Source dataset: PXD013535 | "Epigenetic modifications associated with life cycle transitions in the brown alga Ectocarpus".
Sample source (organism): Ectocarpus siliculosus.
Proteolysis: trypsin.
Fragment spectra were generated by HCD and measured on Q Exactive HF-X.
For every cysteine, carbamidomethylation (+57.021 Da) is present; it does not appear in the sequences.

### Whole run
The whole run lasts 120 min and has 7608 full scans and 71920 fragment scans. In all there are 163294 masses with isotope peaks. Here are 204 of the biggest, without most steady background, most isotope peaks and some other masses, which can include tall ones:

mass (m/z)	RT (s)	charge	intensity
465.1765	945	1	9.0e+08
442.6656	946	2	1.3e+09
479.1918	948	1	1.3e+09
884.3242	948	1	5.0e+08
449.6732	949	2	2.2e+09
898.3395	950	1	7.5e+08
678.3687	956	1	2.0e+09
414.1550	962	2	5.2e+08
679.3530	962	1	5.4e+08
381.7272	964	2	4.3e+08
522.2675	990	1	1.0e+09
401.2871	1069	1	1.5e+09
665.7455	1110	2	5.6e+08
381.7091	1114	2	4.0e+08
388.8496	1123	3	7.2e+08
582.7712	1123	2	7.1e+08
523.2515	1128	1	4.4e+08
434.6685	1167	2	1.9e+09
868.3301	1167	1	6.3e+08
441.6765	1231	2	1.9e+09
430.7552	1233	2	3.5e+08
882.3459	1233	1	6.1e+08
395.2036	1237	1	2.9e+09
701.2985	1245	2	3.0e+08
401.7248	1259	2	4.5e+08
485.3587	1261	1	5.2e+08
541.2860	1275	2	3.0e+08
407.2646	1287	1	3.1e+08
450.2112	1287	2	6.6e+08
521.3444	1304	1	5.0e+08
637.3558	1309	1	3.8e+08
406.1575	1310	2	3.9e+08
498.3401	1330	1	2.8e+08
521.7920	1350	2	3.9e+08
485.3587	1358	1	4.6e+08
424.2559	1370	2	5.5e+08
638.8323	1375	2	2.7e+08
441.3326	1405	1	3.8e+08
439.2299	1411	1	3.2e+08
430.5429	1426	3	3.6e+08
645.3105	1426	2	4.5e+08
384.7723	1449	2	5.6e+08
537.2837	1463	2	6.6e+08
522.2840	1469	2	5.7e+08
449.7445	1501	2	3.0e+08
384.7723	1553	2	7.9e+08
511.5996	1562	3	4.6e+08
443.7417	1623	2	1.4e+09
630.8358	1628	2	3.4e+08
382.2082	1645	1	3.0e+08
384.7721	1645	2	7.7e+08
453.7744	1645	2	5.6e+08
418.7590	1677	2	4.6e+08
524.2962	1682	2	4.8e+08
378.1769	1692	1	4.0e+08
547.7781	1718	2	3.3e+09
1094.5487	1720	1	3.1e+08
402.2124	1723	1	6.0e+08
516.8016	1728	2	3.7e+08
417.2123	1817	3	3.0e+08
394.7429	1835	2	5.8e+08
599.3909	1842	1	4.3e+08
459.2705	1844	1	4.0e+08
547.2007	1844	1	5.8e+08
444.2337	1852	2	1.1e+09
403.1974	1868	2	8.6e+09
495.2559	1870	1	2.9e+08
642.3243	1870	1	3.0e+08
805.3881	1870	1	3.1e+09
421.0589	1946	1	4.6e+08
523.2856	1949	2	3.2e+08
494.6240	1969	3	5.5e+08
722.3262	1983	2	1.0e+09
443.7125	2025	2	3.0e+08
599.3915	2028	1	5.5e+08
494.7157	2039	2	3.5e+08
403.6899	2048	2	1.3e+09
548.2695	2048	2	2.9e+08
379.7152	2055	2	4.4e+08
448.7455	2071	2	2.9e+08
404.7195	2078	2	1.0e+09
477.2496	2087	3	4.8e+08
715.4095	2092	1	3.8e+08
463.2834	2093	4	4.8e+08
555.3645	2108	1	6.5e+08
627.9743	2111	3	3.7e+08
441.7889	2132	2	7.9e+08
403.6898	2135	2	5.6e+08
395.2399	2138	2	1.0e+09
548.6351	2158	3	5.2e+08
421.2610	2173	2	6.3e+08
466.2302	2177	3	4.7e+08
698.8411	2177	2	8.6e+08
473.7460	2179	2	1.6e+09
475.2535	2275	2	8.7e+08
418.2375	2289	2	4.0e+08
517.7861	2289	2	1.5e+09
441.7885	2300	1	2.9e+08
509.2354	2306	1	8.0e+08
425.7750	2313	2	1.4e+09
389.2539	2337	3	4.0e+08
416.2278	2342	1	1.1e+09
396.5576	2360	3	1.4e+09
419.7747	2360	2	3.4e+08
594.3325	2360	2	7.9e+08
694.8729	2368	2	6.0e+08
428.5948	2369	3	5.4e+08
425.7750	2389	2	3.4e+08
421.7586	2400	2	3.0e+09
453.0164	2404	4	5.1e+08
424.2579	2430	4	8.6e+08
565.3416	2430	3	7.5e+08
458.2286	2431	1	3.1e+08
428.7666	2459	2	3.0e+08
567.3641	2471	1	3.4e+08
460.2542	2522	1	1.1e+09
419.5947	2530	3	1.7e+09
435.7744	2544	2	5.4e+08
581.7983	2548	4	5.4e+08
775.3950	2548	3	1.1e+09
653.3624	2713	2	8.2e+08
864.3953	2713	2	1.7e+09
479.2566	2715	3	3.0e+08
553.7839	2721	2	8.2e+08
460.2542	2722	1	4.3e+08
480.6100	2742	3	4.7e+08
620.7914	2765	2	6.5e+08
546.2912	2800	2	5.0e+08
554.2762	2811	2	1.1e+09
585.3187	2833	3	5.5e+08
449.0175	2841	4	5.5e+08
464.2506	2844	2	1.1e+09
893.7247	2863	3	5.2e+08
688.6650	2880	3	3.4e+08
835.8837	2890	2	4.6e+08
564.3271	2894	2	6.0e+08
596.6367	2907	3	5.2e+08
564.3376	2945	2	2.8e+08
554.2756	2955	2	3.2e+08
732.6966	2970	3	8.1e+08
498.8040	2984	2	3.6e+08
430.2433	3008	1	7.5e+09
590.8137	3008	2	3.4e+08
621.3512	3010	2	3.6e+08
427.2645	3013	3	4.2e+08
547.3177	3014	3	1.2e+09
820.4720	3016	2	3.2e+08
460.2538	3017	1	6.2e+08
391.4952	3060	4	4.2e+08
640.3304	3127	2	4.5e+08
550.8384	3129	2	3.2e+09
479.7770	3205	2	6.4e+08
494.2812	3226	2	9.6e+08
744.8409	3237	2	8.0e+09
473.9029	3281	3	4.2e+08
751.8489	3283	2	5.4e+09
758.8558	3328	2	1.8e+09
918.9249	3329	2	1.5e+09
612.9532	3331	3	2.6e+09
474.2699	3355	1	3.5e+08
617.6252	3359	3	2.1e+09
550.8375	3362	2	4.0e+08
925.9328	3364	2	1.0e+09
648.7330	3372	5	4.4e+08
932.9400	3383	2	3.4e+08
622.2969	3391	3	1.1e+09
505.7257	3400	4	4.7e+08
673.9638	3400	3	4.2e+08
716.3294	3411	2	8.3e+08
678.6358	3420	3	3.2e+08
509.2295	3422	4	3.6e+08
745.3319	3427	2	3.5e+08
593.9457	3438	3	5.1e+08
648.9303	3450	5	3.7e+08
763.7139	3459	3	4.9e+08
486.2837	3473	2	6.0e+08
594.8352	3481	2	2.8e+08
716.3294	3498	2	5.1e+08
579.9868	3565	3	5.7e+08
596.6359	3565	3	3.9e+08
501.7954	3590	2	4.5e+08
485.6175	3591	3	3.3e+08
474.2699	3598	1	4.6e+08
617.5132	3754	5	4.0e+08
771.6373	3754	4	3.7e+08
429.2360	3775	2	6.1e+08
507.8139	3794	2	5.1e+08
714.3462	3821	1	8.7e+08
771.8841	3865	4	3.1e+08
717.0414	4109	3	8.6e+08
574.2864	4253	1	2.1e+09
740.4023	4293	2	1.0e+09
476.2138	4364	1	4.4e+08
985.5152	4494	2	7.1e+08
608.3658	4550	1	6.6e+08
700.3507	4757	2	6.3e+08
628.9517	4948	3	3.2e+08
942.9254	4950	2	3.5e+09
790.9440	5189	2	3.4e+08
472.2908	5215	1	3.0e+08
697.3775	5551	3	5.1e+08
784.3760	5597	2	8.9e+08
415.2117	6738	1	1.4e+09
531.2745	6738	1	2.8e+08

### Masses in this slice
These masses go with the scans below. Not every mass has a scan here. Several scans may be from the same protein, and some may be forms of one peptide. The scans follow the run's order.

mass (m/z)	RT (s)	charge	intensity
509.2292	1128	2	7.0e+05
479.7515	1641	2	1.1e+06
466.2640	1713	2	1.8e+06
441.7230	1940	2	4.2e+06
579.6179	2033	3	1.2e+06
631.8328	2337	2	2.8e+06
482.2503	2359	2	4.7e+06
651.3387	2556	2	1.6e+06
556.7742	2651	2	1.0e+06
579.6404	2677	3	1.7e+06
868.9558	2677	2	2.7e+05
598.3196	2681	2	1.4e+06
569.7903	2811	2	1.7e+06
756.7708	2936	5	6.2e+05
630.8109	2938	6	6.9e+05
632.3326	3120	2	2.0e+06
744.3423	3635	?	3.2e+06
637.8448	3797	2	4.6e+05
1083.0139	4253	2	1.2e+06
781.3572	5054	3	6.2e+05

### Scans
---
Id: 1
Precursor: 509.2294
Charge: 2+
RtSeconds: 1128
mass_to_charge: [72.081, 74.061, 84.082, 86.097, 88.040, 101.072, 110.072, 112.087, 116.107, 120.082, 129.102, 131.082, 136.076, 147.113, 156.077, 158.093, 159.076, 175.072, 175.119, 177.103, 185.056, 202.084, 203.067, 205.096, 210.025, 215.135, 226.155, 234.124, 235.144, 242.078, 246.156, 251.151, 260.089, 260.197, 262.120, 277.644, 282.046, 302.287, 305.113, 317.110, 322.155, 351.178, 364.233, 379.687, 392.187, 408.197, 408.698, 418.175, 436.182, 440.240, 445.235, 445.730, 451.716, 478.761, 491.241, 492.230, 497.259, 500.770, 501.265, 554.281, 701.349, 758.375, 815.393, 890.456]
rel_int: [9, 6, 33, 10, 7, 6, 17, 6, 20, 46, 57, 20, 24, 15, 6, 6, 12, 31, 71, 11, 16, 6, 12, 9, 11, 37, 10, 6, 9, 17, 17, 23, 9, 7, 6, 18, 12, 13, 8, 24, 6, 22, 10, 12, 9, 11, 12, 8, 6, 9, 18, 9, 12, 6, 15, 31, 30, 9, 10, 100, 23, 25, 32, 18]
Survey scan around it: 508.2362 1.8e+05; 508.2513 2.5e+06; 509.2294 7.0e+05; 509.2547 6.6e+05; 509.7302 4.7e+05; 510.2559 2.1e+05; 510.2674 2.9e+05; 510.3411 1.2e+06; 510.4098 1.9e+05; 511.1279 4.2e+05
Top hit: DSGGFGGGHAR
Posterior probability: 0.99
Competing matches: -
Assigned peaks:
* 88.040 = a1
* 110.072 = H immonium
* 112.087 = R-NH3 immonium
* 120.082 = F immonium
* 158.093 = y1-NH3
* 175.072 = a2
* 175.119 = y1
* 177.103 = internal-GF-CO
* 185.056 = b2-H2O
* 202.084 = internal-SGG
* 203.067 = b2
* 205.096 = internal-GF
* 242.078 = b3-H2O
* 246.156 = y2
* 260.089 = b3
* 262.120 = internal-GGF
* 277.644 = y6 2+
* 317.110 = b4
* 351.178 = y7 2+
* 379.687 = y8 2+
* 408.197 = y9 2+
* 440.240 = y4
* 451.716 = y10 2+
* 497.259 = y5
* 554.281 = y6
* 701.349 = y7
* 758.375 = y8
* 815.393 = y9

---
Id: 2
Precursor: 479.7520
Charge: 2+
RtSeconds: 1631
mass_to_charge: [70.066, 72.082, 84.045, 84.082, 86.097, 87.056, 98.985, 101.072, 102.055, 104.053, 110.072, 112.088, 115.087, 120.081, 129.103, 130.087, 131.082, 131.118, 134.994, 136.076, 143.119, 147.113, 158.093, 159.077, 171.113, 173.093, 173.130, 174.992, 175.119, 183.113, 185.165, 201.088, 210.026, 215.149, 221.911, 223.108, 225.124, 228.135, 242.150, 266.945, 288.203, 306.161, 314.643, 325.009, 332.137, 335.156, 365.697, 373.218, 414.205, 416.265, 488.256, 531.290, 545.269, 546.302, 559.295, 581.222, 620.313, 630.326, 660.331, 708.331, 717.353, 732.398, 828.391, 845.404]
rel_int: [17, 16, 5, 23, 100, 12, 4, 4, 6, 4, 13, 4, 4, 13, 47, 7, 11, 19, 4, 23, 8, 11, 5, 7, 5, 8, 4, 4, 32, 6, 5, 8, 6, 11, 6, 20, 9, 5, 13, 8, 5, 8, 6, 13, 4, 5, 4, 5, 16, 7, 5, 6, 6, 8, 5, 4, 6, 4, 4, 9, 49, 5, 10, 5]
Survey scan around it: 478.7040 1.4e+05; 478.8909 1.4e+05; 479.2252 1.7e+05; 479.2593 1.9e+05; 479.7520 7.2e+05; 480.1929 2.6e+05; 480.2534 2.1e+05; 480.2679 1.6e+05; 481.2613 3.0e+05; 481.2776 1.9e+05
Top hit: IQGEDQLR
Posterior probability: 0.99
Competing matches: -
Assigned peaks:
* 84.045 = E-H2O immonium
* 86.097 = L/I immonium
* 101.072 = Q immonium
* 102.055 = E immonium
* 112.088 = R-NH3 immonium
* 158.093 = y1-NH3
* 175.119 = y1
* 225.124 = b2-NH3
* 242.150 = b2
* 288.203 = y2
* 414.205 = y7-H2O 2+
* 416.265 = y3
* 531.290 = y4
* 660.331 = y5
* 717.353 = y6
* 828.391 = y7-NH3
* 845.404 = y7

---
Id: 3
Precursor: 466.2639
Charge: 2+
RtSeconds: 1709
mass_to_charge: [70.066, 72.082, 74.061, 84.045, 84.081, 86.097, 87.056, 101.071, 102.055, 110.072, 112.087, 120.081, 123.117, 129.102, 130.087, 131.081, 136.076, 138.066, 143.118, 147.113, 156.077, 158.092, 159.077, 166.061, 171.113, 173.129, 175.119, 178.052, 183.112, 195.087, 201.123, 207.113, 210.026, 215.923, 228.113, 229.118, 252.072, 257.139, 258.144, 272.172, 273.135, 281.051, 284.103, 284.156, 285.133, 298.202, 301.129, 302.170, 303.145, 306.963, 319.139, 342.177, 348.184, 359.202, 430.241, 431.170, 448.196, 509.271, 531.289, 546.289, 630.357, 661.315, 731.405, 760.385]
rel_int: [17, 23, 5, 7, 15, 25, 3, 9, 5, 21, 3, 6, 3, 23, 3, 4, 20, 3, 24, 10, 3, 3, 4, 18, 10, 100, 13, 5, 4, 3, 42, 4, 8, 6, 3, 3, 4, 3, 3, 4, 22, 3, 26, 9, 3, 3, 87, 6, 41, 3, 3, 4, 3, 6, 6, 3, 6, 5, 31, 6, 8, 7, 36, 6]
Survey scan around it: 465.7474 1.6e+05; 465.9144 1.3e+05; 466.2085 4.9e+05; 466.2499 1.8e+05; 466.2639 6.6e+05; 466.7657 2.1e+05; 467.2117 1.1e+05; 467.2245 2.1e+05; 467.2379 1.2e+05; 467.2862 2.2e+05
Top hit: TVTVTAPSR
Posterior probability: 0.99
Competing matches: -
Assigned peaks:
* 70.066 = P immonium
* 72.082 = V immonium
* 74.061 = a1
* 112.087 = R-NH3 immonium
* 158.092 = y1-NH3
* 173.129 = a2
* 175.119 = y1
* 183.112 = b2-H2O
* 201.123 = b2
* 207.113 = y4-NH3 2+
* 302.170 = b3
* 342.177 = y3-NH3
* 359.202 = y3
* 430.241 = y4
* 531.289 = y5
* 630.357 = y6
* 731.405 = y7

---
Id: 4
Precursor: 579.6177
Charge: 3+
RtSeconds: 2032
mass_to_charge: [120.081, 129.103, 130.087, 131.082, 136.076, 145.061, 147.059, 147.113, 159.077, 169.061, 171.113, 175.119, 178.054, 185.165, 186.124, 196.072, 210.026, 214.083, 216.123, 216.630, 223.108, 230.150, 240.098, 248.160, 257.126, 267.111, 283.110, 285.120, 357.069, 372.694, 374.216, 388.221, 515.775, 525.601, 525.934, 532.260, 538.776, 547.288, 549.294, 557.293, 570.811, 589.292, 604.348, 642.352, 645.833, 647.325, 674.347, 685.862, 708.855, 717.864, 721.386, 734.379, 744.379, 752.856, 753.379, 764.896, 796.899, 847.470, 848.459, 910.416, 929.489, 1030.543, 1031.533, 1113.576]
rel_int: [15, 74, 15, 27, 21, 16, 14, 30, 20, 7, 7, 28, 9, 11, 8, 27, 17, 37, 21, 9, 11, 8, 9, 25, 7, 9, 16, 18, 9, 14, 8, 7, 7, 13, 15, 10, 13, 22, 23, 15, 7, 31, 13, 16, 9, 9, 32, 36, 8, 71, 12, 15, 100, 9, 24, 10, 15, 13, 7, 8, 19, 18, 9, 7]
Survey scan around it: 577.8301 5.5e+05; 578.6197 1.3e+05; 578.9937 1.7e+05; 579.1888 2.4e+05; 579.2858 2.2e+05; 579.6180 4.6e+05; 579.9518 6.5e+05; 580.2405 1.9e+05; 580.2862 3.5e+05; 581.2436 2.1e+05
Top hit: GSSASGIM(ox)TGKPSWAQR
Posterior probability: 0.99
Competing matches: -
Assigned peaks:
* 145.061 = b2
* 175.119 = y1
* 214.083 = b3-H2O
* 285.120 = b4-H2O
* 372.694 = y6 2+
* 374.216 = y3
* 515.775 = y9 2+
* 557.293 = y10-CH4SO 2+
* 589.292 = y10 2+
* 645.833 = y11 2+
* 647.325 = y5
* 674.347 = y12 2+
* 685.862 = y13-CH4SO 2+
* 708.855 = y13-H2O 2+
* 717.864 = y13 2+
* 721.386 = y14-CH4SO 2+
* 744.379 = y6
* 753.379 = y14 2+
* 764.896 = y15-CH4SO 2+
* 796.899 = y15 2+
* 929.489 = y8
* 1030.543 = y9
* 1113.576 = y10-CH4SO

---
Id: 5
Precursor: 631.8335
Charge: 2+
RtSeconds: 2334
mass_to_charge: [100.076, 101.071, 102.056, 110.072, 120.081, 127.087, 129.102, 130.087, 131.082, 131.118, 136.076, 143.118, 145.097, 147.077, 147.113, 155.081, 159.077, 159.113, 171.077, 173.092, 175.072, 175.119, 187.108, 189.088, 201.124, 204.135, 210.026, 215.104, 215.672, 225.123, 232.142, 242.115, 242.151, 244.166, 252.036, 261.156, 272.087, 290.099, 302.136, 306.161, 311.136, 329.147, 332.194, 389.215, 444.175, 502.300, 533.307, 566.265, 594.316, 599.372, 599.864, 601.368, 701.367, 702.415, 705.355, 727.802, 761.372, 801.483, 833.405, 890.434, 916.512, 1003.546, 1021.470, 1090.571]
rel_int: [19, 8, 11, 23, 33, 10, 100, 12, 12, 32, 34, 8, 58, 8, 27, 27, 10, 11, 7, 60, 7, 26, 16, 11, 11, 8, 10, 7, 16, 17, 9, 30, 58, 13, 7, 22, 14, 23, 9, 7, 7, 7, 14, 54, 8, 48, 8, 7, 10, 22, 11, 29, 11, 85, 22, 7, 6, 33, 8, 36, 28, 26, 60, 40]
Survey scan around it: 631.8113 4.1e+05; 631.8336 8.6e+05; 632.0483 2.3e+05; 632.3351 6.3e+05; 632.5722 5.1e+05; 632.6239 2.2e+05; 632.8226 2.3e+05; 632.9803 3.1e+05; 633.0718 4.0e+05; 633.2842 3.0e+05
Top hit: ATSSDVTVLGAGGK
Posterior probability: 0.99
Competing matches: -
Assigned peaks:
* 129.102 = y1-H2O
* 130.087 = y1-NH3
* 145.097 = a2
* 147.077 = internal-SS-CO
* 147.113 = y1
* 155.081 = b2-H2O
* 171.077 = internal-TS-H2O
* 173.092 = b2
* 175.072 = internal-SS
* 187.108 = y2-NH3
* 189.088 = internal-TS
* 201.124 = internal-VT
* 204.135 = y2
* 215.104 = internal-DV
* 242.115 = b3-H2O
* 242.151 = internal-LGA
* 261.156 = y3
* 272.087 = internal-SSD-H2O
* 290.099 = internal-SSD
* 302.136 = internal-SDV
* 329.147 = b4-H2O
* 332.194 = y4
* 389.215 = y5
* 444.175 = b5-H2O
* 502.300 = y6
* 601.368 = y7
* 702.415 = y8
* 761.372 = b8
* 801.483 = y9
* 916.512 = y10
* 1003.546 = y11
* 1090.571 = y12

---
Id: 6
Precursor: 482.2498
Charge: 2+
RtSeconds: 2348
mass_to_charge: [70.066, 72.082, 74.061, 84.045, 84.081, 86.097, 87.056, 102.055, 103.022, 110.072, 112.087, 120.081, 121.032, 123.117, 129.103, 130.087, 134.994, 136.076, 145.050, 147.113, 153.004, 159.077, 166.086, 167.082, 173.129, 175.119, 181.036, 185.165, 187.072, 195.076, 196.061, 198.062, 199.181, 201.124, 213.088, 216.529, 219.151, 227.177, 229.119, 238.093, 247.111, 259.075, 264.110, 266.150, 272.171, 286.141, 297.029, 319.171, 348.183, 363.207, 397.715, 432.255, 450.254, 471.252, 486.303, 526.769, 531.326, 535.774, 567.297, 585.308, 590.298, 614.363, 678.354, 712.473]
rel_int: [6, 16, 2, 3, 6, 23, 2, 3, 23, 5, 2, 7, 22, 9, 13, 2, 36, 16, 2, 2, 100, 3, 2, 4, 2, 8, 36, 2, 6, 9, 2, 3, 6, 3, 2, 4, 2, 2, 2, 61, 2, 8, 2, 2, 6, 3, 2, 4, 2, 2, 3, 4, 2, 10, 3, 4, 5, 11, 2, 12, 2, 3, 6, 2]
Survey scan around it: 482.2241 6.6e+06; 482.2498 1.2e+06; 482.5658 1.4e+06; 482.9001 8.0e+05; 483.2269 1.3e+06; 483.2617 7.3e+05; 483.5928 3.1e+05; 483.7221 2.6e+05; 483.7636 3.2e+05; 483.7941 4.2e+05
Top hit: DAVM(ox)VIGSR
Posterior probability: 0.80
Competing matches: -
Assigned peaks:
* 72.082 = V immonium
* 86.097 = L/I immonium
* 112.087 = R-NH3 immonium
* 159.077 = a2
* 175.119 = y1
* 187.072 = b2
* 286.141 = b3
* 319.171 = y3
* 432.255 = y4
* 450.254 = prec-CH4SO 2+
* 531.326 = y5
* 614.363 = y6-CH4SO
* 678.354 = y6

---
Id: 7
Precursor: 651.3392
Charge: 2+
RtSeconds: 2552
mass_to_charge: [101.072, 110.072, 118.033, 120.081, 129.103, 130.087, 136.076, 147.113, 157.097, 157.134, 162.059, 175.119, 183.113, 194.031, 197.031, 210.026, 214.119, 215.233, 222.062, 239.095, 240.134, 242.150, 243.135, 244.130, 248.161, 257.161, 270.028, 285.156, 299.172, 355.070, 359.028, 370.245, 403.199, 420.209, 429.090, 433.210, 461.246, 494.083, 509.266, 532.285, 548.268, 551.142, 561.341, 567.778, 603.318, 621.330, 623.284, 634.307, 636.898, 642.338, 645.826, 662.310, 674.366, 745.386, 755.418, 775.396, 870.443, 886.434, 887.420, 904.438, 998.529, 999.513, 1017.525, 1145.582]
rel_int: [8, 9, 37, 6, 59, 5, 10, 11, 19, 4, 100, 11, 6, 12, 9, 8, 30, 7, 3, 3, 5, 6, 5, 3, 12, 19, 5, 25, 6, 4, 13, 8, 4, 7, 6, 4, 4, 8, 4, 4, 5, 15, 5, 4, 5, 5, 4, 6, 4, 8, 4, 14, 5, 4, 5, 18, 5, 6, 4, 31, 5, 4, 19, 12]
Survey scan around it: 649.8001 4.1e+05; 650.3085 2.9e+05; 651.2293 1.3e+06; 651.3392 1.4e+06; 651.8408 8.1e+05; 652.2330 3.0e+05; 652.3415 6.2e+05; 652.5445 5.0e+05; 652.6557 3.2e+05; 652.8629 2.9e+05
Top hit: GVGAIELNQGDTK
Posterior probability: 0.99
Competing matches: -
Assigned peaks:
* 101.072 = Q immonium
* 129.103 = a2
* 130.087 = y1-NH3
* 147.113 = y1
* 157.097 = b2
* 214.119 = b3
* 242.150 = internal-GAI
* 243.135 = internal-IE
* 248.161 = y2
* 257.161 = a4
* 285.156 = b4
* 420.209 = y4
* 509.266 = y9 2+
* 548.268 = y5
* 642.338 = prec-H2O 2+
* 662.310 = y6
* 775.396 = y7
* 886.434 = y8-H2O
* 887.420 = y8-NH3
* 904.438 = y8
* 999.513 = y9-H2O
* 1017.525 = y9
* 1145.582 = y11

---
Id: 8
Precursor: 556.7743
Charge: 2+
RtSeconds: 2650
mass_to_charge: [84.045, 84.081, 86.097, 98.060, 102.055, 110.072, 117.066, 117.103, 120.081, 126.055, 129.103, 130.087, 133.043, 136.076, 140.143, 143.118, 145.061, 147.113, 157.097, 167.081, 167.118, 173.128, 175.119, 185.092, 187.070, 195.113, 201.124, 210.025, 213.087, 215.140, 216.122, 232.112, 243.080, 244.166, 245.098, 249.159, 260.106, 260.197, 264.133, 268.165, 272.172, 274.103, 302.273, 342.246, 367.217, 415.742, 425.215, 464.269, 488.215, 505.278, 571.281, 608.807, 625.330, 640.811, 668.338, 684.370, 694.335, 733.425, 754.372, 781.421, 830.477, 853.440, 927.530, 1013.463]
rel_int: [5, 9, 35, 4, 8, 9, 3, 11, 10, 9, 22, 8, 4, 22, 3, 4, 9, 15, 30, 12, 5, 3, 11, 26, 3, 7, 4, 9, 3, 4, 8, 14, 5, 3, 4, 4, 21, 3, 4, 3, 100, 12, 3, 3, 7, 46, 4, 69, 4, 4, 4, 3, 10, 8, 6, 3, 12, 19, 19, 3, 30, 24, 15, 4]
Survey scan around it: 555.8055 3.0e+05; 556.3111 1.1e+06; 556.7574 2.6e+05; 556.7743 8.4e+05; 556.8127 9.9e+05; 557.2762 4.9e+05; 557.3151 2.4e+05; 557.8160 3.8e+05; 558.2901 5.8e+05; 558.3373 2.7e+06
Top hit: VCVESIYSR
Posterior probability: 0.99
Competing matches: -
Assigned peaks:
* 84.045 = E-H2O immonium
* 86.097 = L/I immonium
* 102.055 = E immonium
* 133.043 = C(cam) immonium
* 136.076 = Y immonium
* 175.119 = y1
* 232.112 = a2
* 260.106 = b2
* 425.215 = y3
* 488.215 = b4
* 625.330 = y5
* 754.372 = y6
* 853.440 = y7
* 1013.463 = y8

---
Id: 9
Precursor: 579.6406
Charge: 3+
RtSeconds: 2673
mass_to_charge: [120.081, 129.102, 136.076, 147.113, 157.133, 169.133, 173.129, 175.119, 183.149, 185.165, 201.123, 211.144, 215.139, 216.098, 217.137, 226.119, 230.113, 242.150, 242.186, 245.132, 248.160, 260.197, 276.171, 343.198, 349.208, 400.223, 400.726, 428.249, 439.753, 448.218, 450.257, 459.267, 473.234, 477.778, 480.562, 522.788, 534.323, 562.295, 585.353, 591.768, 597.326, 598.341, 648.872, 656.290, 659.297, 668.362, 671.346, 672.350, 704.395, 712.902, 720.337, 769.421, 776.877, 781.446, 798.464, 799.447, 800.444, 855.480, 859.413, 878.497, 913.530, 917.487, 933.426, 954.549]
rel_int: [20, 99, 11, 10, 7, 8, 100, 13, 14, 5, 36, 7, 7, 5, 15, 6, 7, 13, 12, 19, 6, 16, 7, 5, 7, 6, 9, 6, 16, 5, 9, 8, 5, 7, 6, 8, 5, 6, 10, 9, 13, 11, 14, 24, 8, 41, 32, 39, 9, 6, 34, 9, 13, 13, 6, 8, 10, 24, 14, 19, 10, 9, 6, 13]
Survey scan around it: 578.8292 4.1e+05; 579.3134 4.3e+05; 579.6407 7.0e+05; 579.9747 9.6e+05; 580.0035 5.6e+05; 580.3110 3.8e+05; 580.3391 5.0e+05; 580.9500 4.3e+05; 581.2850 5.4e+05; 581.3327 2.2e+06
Top hit: SLTNKEGEPLAFTTTK
Posterior probability: 0.99
Competing matches: -
Assigned peaks:
* 120.081 = F immonium
* 129.102 = y1-H2O
* 147.113 = y1
* 173.129 = a2
* 201.123 = b2
* 248.160 = y2
* 349.208 = y3
* 439.753 = y8 2+
* 450.257 = y4
* 473.234 = internal-TNKE
* 597.326 = y5
* 668.362 = y6
* 781.446 = y7
* 859.413 = b8
* 878.497 = y8

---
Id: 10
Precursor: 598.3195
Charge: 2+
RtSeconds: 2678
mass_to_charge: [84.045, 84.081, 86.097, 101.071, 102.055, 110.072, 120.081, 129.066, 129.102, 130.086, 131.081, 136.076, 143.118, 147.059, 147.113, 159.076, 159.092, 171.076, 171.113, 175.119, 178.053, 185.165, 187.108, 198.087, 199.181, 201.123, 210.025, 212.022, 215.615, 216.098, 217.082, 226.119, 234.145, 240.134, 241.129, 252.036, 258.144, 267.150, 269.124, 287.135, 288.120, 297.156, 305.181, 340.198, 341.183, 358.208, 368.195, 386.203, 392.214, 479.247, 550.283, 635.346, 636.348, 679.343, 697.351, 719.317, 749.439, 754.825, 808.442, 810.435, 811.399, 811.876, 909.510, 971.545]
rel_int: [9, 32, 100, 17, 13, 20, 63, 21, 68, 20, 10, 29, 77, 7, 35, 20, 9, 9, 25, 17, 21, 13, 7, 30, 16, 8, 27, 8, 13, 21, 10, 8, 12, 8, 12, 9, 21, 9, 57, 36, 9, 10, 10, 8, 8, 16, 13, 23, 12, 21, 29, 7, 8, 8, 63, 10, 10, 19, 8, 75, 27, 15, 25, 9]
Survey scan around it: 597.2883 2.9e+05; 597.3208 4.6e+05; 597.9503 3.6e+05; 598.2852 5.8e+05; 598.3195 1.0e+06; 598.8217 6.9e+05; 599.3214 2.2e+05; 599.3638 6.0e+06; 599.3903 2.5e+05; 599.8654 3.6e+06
Top hit: GASAVIFASSASK
Posterior probability: 0.99
Competing matches: -
Assigned peaks:
* 84.081 = K-NH3 immonium
* 86.097 = L/I immonium
* 101.071 = a2
* 120.081 = F immonium
* 129.066 = b2
* 129.102 = y1-H2O
* 130.086 = y1-NH3
* 131.081 = internal-AS-CO
* 143.118 = internal-AV-CO
* 147.113 = y1
* 159.076 = internal-AS
* 171.113 = internal-AV
* 198.087 = b3-H2O
* 216.098 = b3
* 234.145 = y2
* 240.134 = internal-SAV-H2O
* 258.144 = internal-SAV
* 269.124 = b4-H2O
* 287.135 = b4
* 305.181 = y3
* 358.208 = a5
* 368.195 = b5-H2O
* 386.203 = b5
* 392.214 = y4
* 479.247 = y5
* 550.283 = y6
* 679.343 = y7-H2O
* 697.351 = y7
* 810.435 = y8
* 909.510 = y9

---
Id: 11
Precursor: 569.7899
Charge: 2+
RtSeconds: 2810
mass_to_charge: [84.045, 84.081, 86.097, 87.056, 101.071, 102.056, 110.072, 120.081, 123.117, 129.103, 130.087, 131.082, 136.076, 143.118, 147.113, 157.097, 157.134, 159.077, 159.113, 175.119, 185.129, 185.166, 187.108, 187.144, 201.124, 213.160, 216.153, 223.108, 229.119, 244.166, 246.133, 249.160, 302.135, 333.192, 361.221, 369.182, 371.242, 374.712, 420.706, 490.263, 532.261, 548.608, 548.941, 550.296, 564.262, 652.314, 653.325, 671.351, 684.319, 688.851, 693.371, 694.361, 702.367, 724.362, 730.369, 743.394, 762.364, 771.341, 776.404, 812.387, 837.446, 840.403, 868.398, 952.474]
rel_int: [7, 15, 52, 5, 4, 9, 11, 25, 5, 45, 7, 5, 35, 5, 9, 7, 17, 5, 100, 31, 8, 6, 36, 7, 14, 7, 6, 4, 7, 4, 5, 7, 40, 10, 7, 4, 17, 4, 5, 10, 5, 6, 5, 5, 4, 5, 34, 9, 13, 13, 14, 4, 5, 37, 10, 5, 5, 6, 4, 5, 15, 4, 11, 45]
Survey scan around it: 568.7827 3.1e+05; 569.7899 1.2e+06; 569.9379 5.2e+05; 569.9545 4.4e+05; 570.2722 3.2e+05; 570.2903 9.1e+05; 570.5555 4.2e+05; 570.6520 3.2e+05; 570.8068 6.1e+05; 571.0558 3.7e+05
Top hit: SVDLAYESVR
Posterior probability: 0.99
Competing matches: -
Assigned peaks:
* 84.045 = E-H2O immonium
* 86.097 = L/I immonium
* 102.056 = E immonium
* 136.076 = Y immonium
* 157.134 = internal-LA-CO
* 159.113 = a2
* 175.119 = y1
* 185.129 = internal-LA
* 187.108 = b2
* 201.124 = internal-DL-CO
* 229.119 = internal-DL
* 302.135 = b3
* 361.221 = y3
* 490.263 = y4
* 653.325 = y5
* 724.362 = y6
* 837.446 = y7
* 952.474 = y8

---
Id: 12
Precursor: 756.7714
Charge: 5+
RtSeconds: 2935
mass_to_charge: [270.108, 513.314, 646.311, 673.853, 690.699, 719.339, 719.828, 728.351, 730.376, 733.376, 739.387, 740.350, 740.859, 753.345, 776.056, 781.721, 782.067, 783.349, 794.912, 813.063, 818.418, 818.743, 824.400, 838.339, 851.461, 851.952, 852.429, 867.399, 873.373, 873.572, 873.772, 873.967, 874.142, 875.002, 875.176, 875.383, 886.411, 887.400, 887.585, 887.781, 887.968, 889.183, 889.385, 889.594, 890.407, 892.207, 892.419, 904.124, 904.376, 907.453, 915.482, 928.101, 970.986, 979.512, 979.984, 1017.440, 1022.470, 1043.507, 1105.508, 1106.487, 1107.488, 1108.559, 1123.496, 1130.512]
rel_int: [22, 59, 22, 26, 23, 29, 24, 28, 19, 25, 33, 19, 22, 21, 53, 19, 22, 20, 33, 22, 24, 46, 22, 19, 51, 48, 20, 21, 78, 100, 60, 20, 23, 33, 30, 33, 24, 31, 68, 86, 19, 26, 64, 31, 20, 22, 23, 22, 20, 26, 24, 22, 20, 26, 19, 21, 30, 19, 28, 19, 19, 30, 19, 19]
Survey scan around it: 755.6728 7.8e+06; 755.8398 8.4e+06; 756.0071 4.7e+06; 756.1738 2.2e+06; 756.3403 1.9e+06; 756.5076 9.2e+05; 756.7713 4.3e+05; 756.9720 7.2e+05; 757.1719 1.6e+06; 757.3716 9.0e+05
Top hit: DTAEFHHLATWQQEQQQLELKSEHSHQPLQR
Posterior probability: 0.90
Competing matches: -
Assigned peaks:
* 270.108 = b3-H2O
* 513.314 = y4
* 673.853 = y11 2+
* 719.339 = b12 2+
* 781.721 = y19 3+
* 783.349 = b13 2+
* 794.912 = y13 2+
* 838.339 = b7
* 851.461 = y14 2+
* 915.482 = y15 2+
* 970.986 = y16-NH3 2+
* 979.512 = y16 2+
* 1022.470 = b9
* 1105.508 = b10-H2O
* 1123.496 = b10

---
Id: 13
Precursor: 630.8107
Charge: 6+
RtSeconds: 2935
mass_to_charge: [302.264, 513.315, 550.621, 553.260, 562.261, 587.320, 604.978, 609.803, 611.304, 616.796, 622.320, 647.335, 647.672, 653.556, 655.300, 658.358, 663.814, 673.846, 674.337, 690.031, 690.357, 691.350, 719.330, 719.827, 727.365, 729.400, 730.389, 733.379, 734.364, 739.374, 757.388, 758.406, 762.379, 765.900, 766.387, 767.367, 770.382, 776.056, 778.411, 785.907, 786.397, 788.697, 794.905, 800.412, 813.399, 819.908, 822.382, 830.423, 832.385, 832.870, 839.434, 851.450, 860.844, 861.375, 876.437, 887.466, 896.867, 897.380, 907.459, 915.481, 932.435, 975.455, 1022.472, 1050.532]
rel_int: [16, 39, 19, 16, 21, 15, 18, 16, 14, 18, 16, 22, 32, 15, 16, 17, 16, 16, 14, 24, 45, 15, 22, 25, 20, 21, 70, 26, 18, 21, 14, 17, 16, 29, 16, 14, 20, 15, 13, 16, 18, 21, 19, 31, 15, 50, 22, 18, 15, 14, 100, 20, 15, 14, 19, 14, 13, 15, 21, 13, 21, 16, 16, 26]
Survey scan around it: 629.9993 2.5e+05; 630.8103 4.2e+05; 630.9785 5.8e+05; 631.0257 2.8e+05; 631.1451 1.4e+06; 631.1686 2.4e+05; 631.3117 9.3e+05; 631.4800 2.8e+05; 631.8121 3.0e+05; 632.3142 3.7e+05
The same neutral mass as scan 12, in a different charge state and at about the same time. The peaks in common include scan 12's b9, b12 2+, y4, y11 2+, y13 2+, y14 2+ and y15 2+.
Top hit: DTAEFHHLATWQQEQQQLELKSEHSHQPLQR
Posterior probability: 0.90
Competing matches: -
Assigned peaks:
* 513.315 = y4
* 553.260 = b10-H2O 2+
* 562.261 = b10 2+
* 609.803 = y10 2+
* 655.300 = b11 2+
* 673.846 = y11 2+
* 719.330 = b12 2+
* 719.827 = b12 2+ 13C
* 730.389 = y12 2+
* 785.907 = y13-H2O 2+
* 786.397 = y13-NH3 2+
* 794.905 = y13 2+
* 851.450 = y14 2+
* 915.481 = y15 2+
* 1022.472 = b9

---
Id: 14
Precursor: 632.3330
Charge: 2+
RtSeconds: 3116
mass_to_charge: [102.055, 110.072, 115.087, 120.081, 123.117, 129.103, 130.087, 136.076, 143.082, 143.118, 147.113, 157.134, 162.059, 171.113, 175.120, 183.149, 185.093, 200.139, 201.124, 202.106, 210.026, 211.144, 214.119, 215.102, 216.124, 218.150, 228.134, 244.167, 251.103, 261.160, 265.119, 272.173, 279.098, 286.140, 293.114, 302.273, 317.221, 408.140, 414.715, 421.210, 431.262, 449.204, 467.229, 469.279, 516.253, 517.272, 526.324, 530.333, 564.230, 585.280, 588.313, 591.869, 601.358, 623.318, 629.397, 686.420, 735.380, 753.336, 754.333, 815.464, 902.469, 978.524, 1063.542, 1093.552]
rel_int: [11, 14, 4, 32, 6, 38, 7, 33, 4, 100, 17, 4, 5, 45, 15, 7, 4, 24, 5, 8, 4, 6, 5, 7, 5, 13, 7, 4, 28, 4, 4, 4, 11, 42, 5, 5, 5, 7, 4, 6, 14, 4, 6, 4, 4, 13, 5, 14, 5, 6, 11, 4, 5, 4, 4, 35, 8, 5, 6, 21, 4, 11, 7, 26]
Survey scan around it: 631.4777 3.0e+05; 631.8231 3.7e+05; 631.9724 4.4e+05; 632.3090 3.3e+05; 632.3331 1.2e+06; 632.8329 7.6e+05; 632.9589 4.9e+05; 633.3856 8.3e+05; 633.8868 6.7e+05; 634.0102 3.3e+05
Top hit: AVDYEGVVNVAK
Posterior probability: 0.99
Competing matches: -
Assigned peaks:
* 102.055 = E immonium
* 129.103 = y1-H2O
* 130.087 = y1-NH3
* 136.076 = Y immonium
* 143.118 = a2
* 147.113 = y1
* 171.113 = b2
* 200.139 = y2-H2O
* 201.124 = y2-NH3
* 214.119 = internal-VN
* 215.102 = internal-VD
* 218.150 = y2
* 251.103 = internal-DY-CO
* 265.119 = internal-YE-CO
* 279.098 = internal-DY
* 286.140 = b3
* 293.114 = internal-YE
* 317.221 = y3
* 408.140 = internal-DYE
* 421.210 = a4
* 431.262 = y4
* 449.204 = b4
* 530.333 = y5
* 629.397 = y6
* 686.420 = y7
* 815.464 = y8
* 978.524 = y9
* 1093.552 = y10

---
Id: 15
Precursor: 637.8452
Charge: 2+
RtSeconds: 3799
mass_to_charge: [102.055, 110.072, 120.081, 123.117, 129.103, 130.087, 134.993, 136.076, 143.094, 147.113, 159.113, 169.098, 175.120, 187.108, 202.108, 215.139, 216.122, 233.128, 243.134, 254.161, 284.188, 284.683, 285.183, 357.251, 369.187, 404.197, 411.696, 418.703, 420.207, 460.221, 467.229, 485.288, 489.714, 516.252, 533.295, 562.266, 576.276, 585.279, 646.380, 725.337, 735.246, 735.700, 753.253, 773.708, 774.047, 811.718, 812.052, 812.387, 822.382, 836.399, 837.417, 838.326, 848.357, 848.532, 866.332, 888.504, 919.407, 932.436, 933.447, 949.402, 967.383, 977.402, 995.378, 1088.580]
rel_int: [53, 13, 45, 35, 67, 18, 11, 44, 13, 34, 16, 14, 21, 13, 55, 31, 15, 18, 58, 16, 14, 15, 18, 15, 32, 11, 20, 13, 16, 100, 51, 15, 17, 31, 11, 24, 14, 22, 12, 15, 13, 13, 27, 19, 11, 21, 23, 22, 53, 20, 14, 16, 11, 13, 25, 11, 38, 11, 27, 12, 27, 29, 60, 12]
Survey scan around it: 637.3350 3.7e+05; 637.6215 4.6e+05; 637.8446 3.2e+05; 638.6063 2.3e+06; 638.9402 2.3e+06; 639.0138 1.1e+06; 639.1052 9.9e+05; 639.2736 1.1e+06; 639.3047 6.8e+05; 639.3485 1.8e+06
Top hit: VSAEELLLSEGK
Posterior probability: 0.90
Competing matches: -
Assigned peaks:
* 102.055 = E immonium
* 129.103 = y1-H2O
* 130.087 = y1-NH3
* 147.113 = y1
* 159.113 = a2
* 169.098 = b2-H2O
* 187.108 = b2
* 420.207 = y4
* 533.295 = y5
* 646.380 = y6
* 888.504 = y8
* 1088.580 = y10

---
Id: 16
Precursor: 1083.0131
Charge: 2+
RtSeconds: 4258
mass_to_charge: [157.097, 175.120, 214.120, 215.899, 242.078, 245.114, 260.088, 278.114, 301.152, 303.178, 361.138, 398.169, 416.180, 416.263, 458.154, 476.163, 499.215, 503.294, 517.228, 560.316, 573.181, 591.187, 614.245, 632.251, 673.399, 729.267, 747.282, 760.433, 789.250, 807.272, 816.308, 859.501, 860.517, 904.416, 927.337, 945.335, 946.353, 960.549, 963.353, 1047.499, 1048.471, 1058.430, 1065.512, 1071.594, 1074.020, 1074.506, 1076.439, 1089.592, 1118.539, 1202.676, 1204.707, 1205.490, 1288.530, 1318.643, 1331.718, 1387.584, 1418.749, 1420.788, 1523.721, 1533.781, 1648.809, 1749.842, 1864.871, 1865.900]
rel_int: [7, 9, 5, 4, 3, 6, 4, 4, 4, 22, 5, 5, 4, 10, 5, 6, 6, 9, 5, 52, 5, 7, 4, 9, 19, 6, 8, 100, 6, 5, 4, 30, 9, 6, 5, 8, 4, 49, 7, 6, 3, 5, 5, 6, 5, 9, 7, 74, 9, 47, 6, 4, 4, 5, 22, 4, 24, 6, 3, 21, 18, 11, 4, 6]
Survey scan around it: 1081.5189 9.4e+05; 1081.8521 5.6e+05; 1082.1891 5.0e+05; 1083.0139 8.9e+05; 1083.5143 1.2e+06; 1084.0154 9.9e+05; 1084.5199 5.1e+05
Top hit: GVGSDTDDSEIETVSLGSIGAR
Posterior probability: 0.99
Competing matches: -
Assigned peaks:
* 157.097 = b2
* 175.120 = y1
* 214.120 = b3
* 242.078 = internal-GSD-H2O
* 260.088 = internal-GSD
* 301.152 = b4
* 303.178 = y3
* 361.138 = internal-GSDT
* 398.169 = b5-H2O
* 416.180 = b5
* 416.263 = y4
* 499.215 = b6-H2O
* 503.294 = y5
* 517.228 = b6
* 560.316 = y6
* 614.245 = b7-H2O
* 632.251 = b7
* 673.399 = y7
* 729.267 = b8-H2O
* 747.282 = b8
* 760.433 = y8
* 816.308 = b9-H2O
* 859.501 = y9
* 945.335 = b10-H2O
* 960.549 = y10
* 963.353 = b10
* 1058.430 = b11-H2O
* 1071.594 = y11-H2O
* 1074.020 = prec-H2O 2+
* 1074.506 = prec-NH3 2+
* 1076.439 = b11
* 1089.592 = y11
* 1202.676 = y12
* 1205.490 = b12
* 1288.530 = b13-H2O
* 1331.718 = y13
* 1387.584 = b14-H2O
* 1418.749 = y14
* 1533.781 = y15
* 1648.809 = y16
* 1749.842 = y17
* 1864.871 = y18

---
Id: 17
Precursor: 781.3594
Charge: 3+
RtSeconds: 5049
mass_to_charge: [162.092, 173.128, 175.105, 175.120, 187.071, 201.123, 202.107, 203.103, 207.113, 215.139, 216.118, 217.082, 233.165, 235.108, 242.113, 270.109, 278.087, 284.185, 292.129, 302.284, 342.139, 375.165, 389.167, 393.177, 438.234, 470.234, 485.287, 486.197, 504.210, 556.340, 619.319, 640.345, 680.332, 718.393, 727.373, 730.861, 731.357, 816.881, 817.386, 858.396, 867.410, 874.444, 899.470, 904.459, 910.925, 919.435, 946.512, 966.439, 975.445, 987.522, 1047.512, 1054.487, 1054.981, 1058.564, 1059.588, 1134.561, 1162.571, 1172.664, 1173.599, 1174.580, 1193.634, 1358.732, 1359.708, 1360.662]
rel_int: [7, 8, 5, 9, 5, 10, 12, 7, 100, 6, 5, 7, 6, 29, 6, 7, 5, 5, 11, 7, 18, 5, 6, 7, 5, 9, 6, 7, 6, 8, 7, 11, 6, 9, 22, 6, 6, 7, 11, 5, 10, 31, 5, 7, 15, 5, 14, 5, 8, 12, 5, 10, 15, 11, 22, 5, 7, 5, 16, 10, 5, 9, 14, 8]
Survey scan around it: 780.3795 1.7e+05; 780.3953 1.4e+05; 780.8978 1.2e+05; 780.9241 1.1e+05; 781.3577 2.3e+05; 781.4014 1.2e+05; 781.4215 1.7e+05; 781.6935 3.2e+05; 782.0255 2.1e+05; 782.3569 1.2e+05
Top hit: SFGTESTGDTWDALFSGLKHDA
Posterior probability: 0.99
Competing matches: -
Assigned peaks:
* 187.071 = y2-H2O
* 207.113 = a2
* 217.082 = internal-ES
* 235.108 = b2
* 292.129 = b3
* 342.139 = y3
* 375.165 = b4-H2O
* 393.177 = b4
* 470.234 = y4
* 504.210 = b5-H2O
* 640.345 = y6
* 680.332 = y12 2+
* 727.373 = y7
* 730.861 = y13 2+
* 731.357 = y13 2+ 13C
* 816.881 = y15 2+
* 817.386 = y15 2+ 13C
* 858.396 = y16-H2O 2+
* 867.410 = y16 2+
* 874.444 = y8
* 910.925 = y17 2+
* 966.439 = y18-H2O 2+
* 975.445 = y18 2+
* 987.522 = y9
* 1054.487 = y20 2+
* 1054.981 = y20 2+ 13C
* 1058.564 = y10
* 1173.599 = y11

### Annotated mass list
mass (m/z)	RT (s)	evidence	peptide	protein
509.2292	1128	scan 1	DSGGFGGGHAR	Secondary thiamine-phosphate synthase enzyme (D8LKN8)
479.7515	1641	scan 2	IQGEDQLR	NAD(P)-binding domain-containing protein (D8LDG8)
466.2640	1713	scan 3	TVTVTAPSR	Secondary thiamine-phosphate synthase enzyme (D8LKN8)
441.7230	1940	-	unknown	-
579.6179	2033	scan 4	GSSASGIM(ox)TGKPSWAQR	Secondary thiamine-phosphate synthase enzyme (D8LKN8)
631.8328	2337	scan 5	ATSSDVTVLGAGGK	NAD(P)-binding domain-containing protein (D8LDG8)
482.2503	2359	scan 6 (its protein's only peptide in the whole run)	DAVM(ox)VIGSR (uncertain)	Transcription elongation factor SPT5 (D7FI29), if the peptide is right (rests on one peptide)
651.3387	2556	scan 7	GVGAIELNQGDTK	NAD(P)-binding domain-containing protein (D8LDG8)
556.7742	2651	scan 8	VCVESIYSR	NAD(P)-binding domain-containing protein (D8LDG8)
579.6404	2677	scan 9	SLTNKEGEPLAFTTTK	NAD(P)-binding domain-containing protein (D8LDG8)
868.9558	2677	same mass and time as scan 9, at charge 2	SLTNKEGEPLAFTTTK	NAD(P)-binding domain-containing protein (D8LDG8)
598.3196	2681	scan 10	GASAVIFASSASK	NAD(P)-binding domain-containing protein (D8LDG8)
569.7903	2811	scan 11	SVDLAYESVR	SAM domain-containing protein (D7FQB1)
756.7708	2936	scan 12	DTAEFHHLATWQQEQQQLELKSEHSHQPLQR	SAM domain-containing protein (D7FQB1)
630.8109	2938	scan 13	DTAEFHHLATWQQEQQQLELKSEHSHQPLQR	SAM domain-containing protein (D7FQB1)
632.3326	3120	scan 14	AVDYEGVVNVAK	NAD(P)-binding domain-containing protein (D8LDG8)
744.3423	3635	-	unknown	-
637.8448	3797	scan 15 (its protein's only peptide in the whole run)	VSAEELLLSEGK	RNase NYN domain-containing protein (D7G542) (rests on one peptide)
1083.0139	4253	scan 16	GVGSDTDDSEIETVSLGSIGAR	SAM domain-containing protein (D7FQB1)
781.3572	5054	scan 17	SFGTESTGDTWDALFSGLKHDA	NAD(P)-binding domain-containing protein (D8LDG8)

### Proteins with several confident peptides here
- Scans 1, 3 and 4: 3 peptides of Secondary thiamine-phosphate synthase enzyme (Esi_0301_0009, D8LKN8). These scans cover residues 5-30 and 143-153 of its 166 residues.
- Scans 2, 5, 7, 8, 9, 10, 14 and 17: 8 peptides of NAD(P)-binding domain-containing protein (Esi_0012_0056, D8LDG8). These scans cover residues 107-120, 142-157, 178-190, 197-208, 248-255, 281-293, 305-313 and 350-371 of its 371 residues.
- Scans 11, 12, 13 and 16: 3 peptides of SAM domain-containing protein (Esi_0002_0262, D7FQB1). These scans cover residues 187-196, 307-337 and 349-370 of its 637 residues.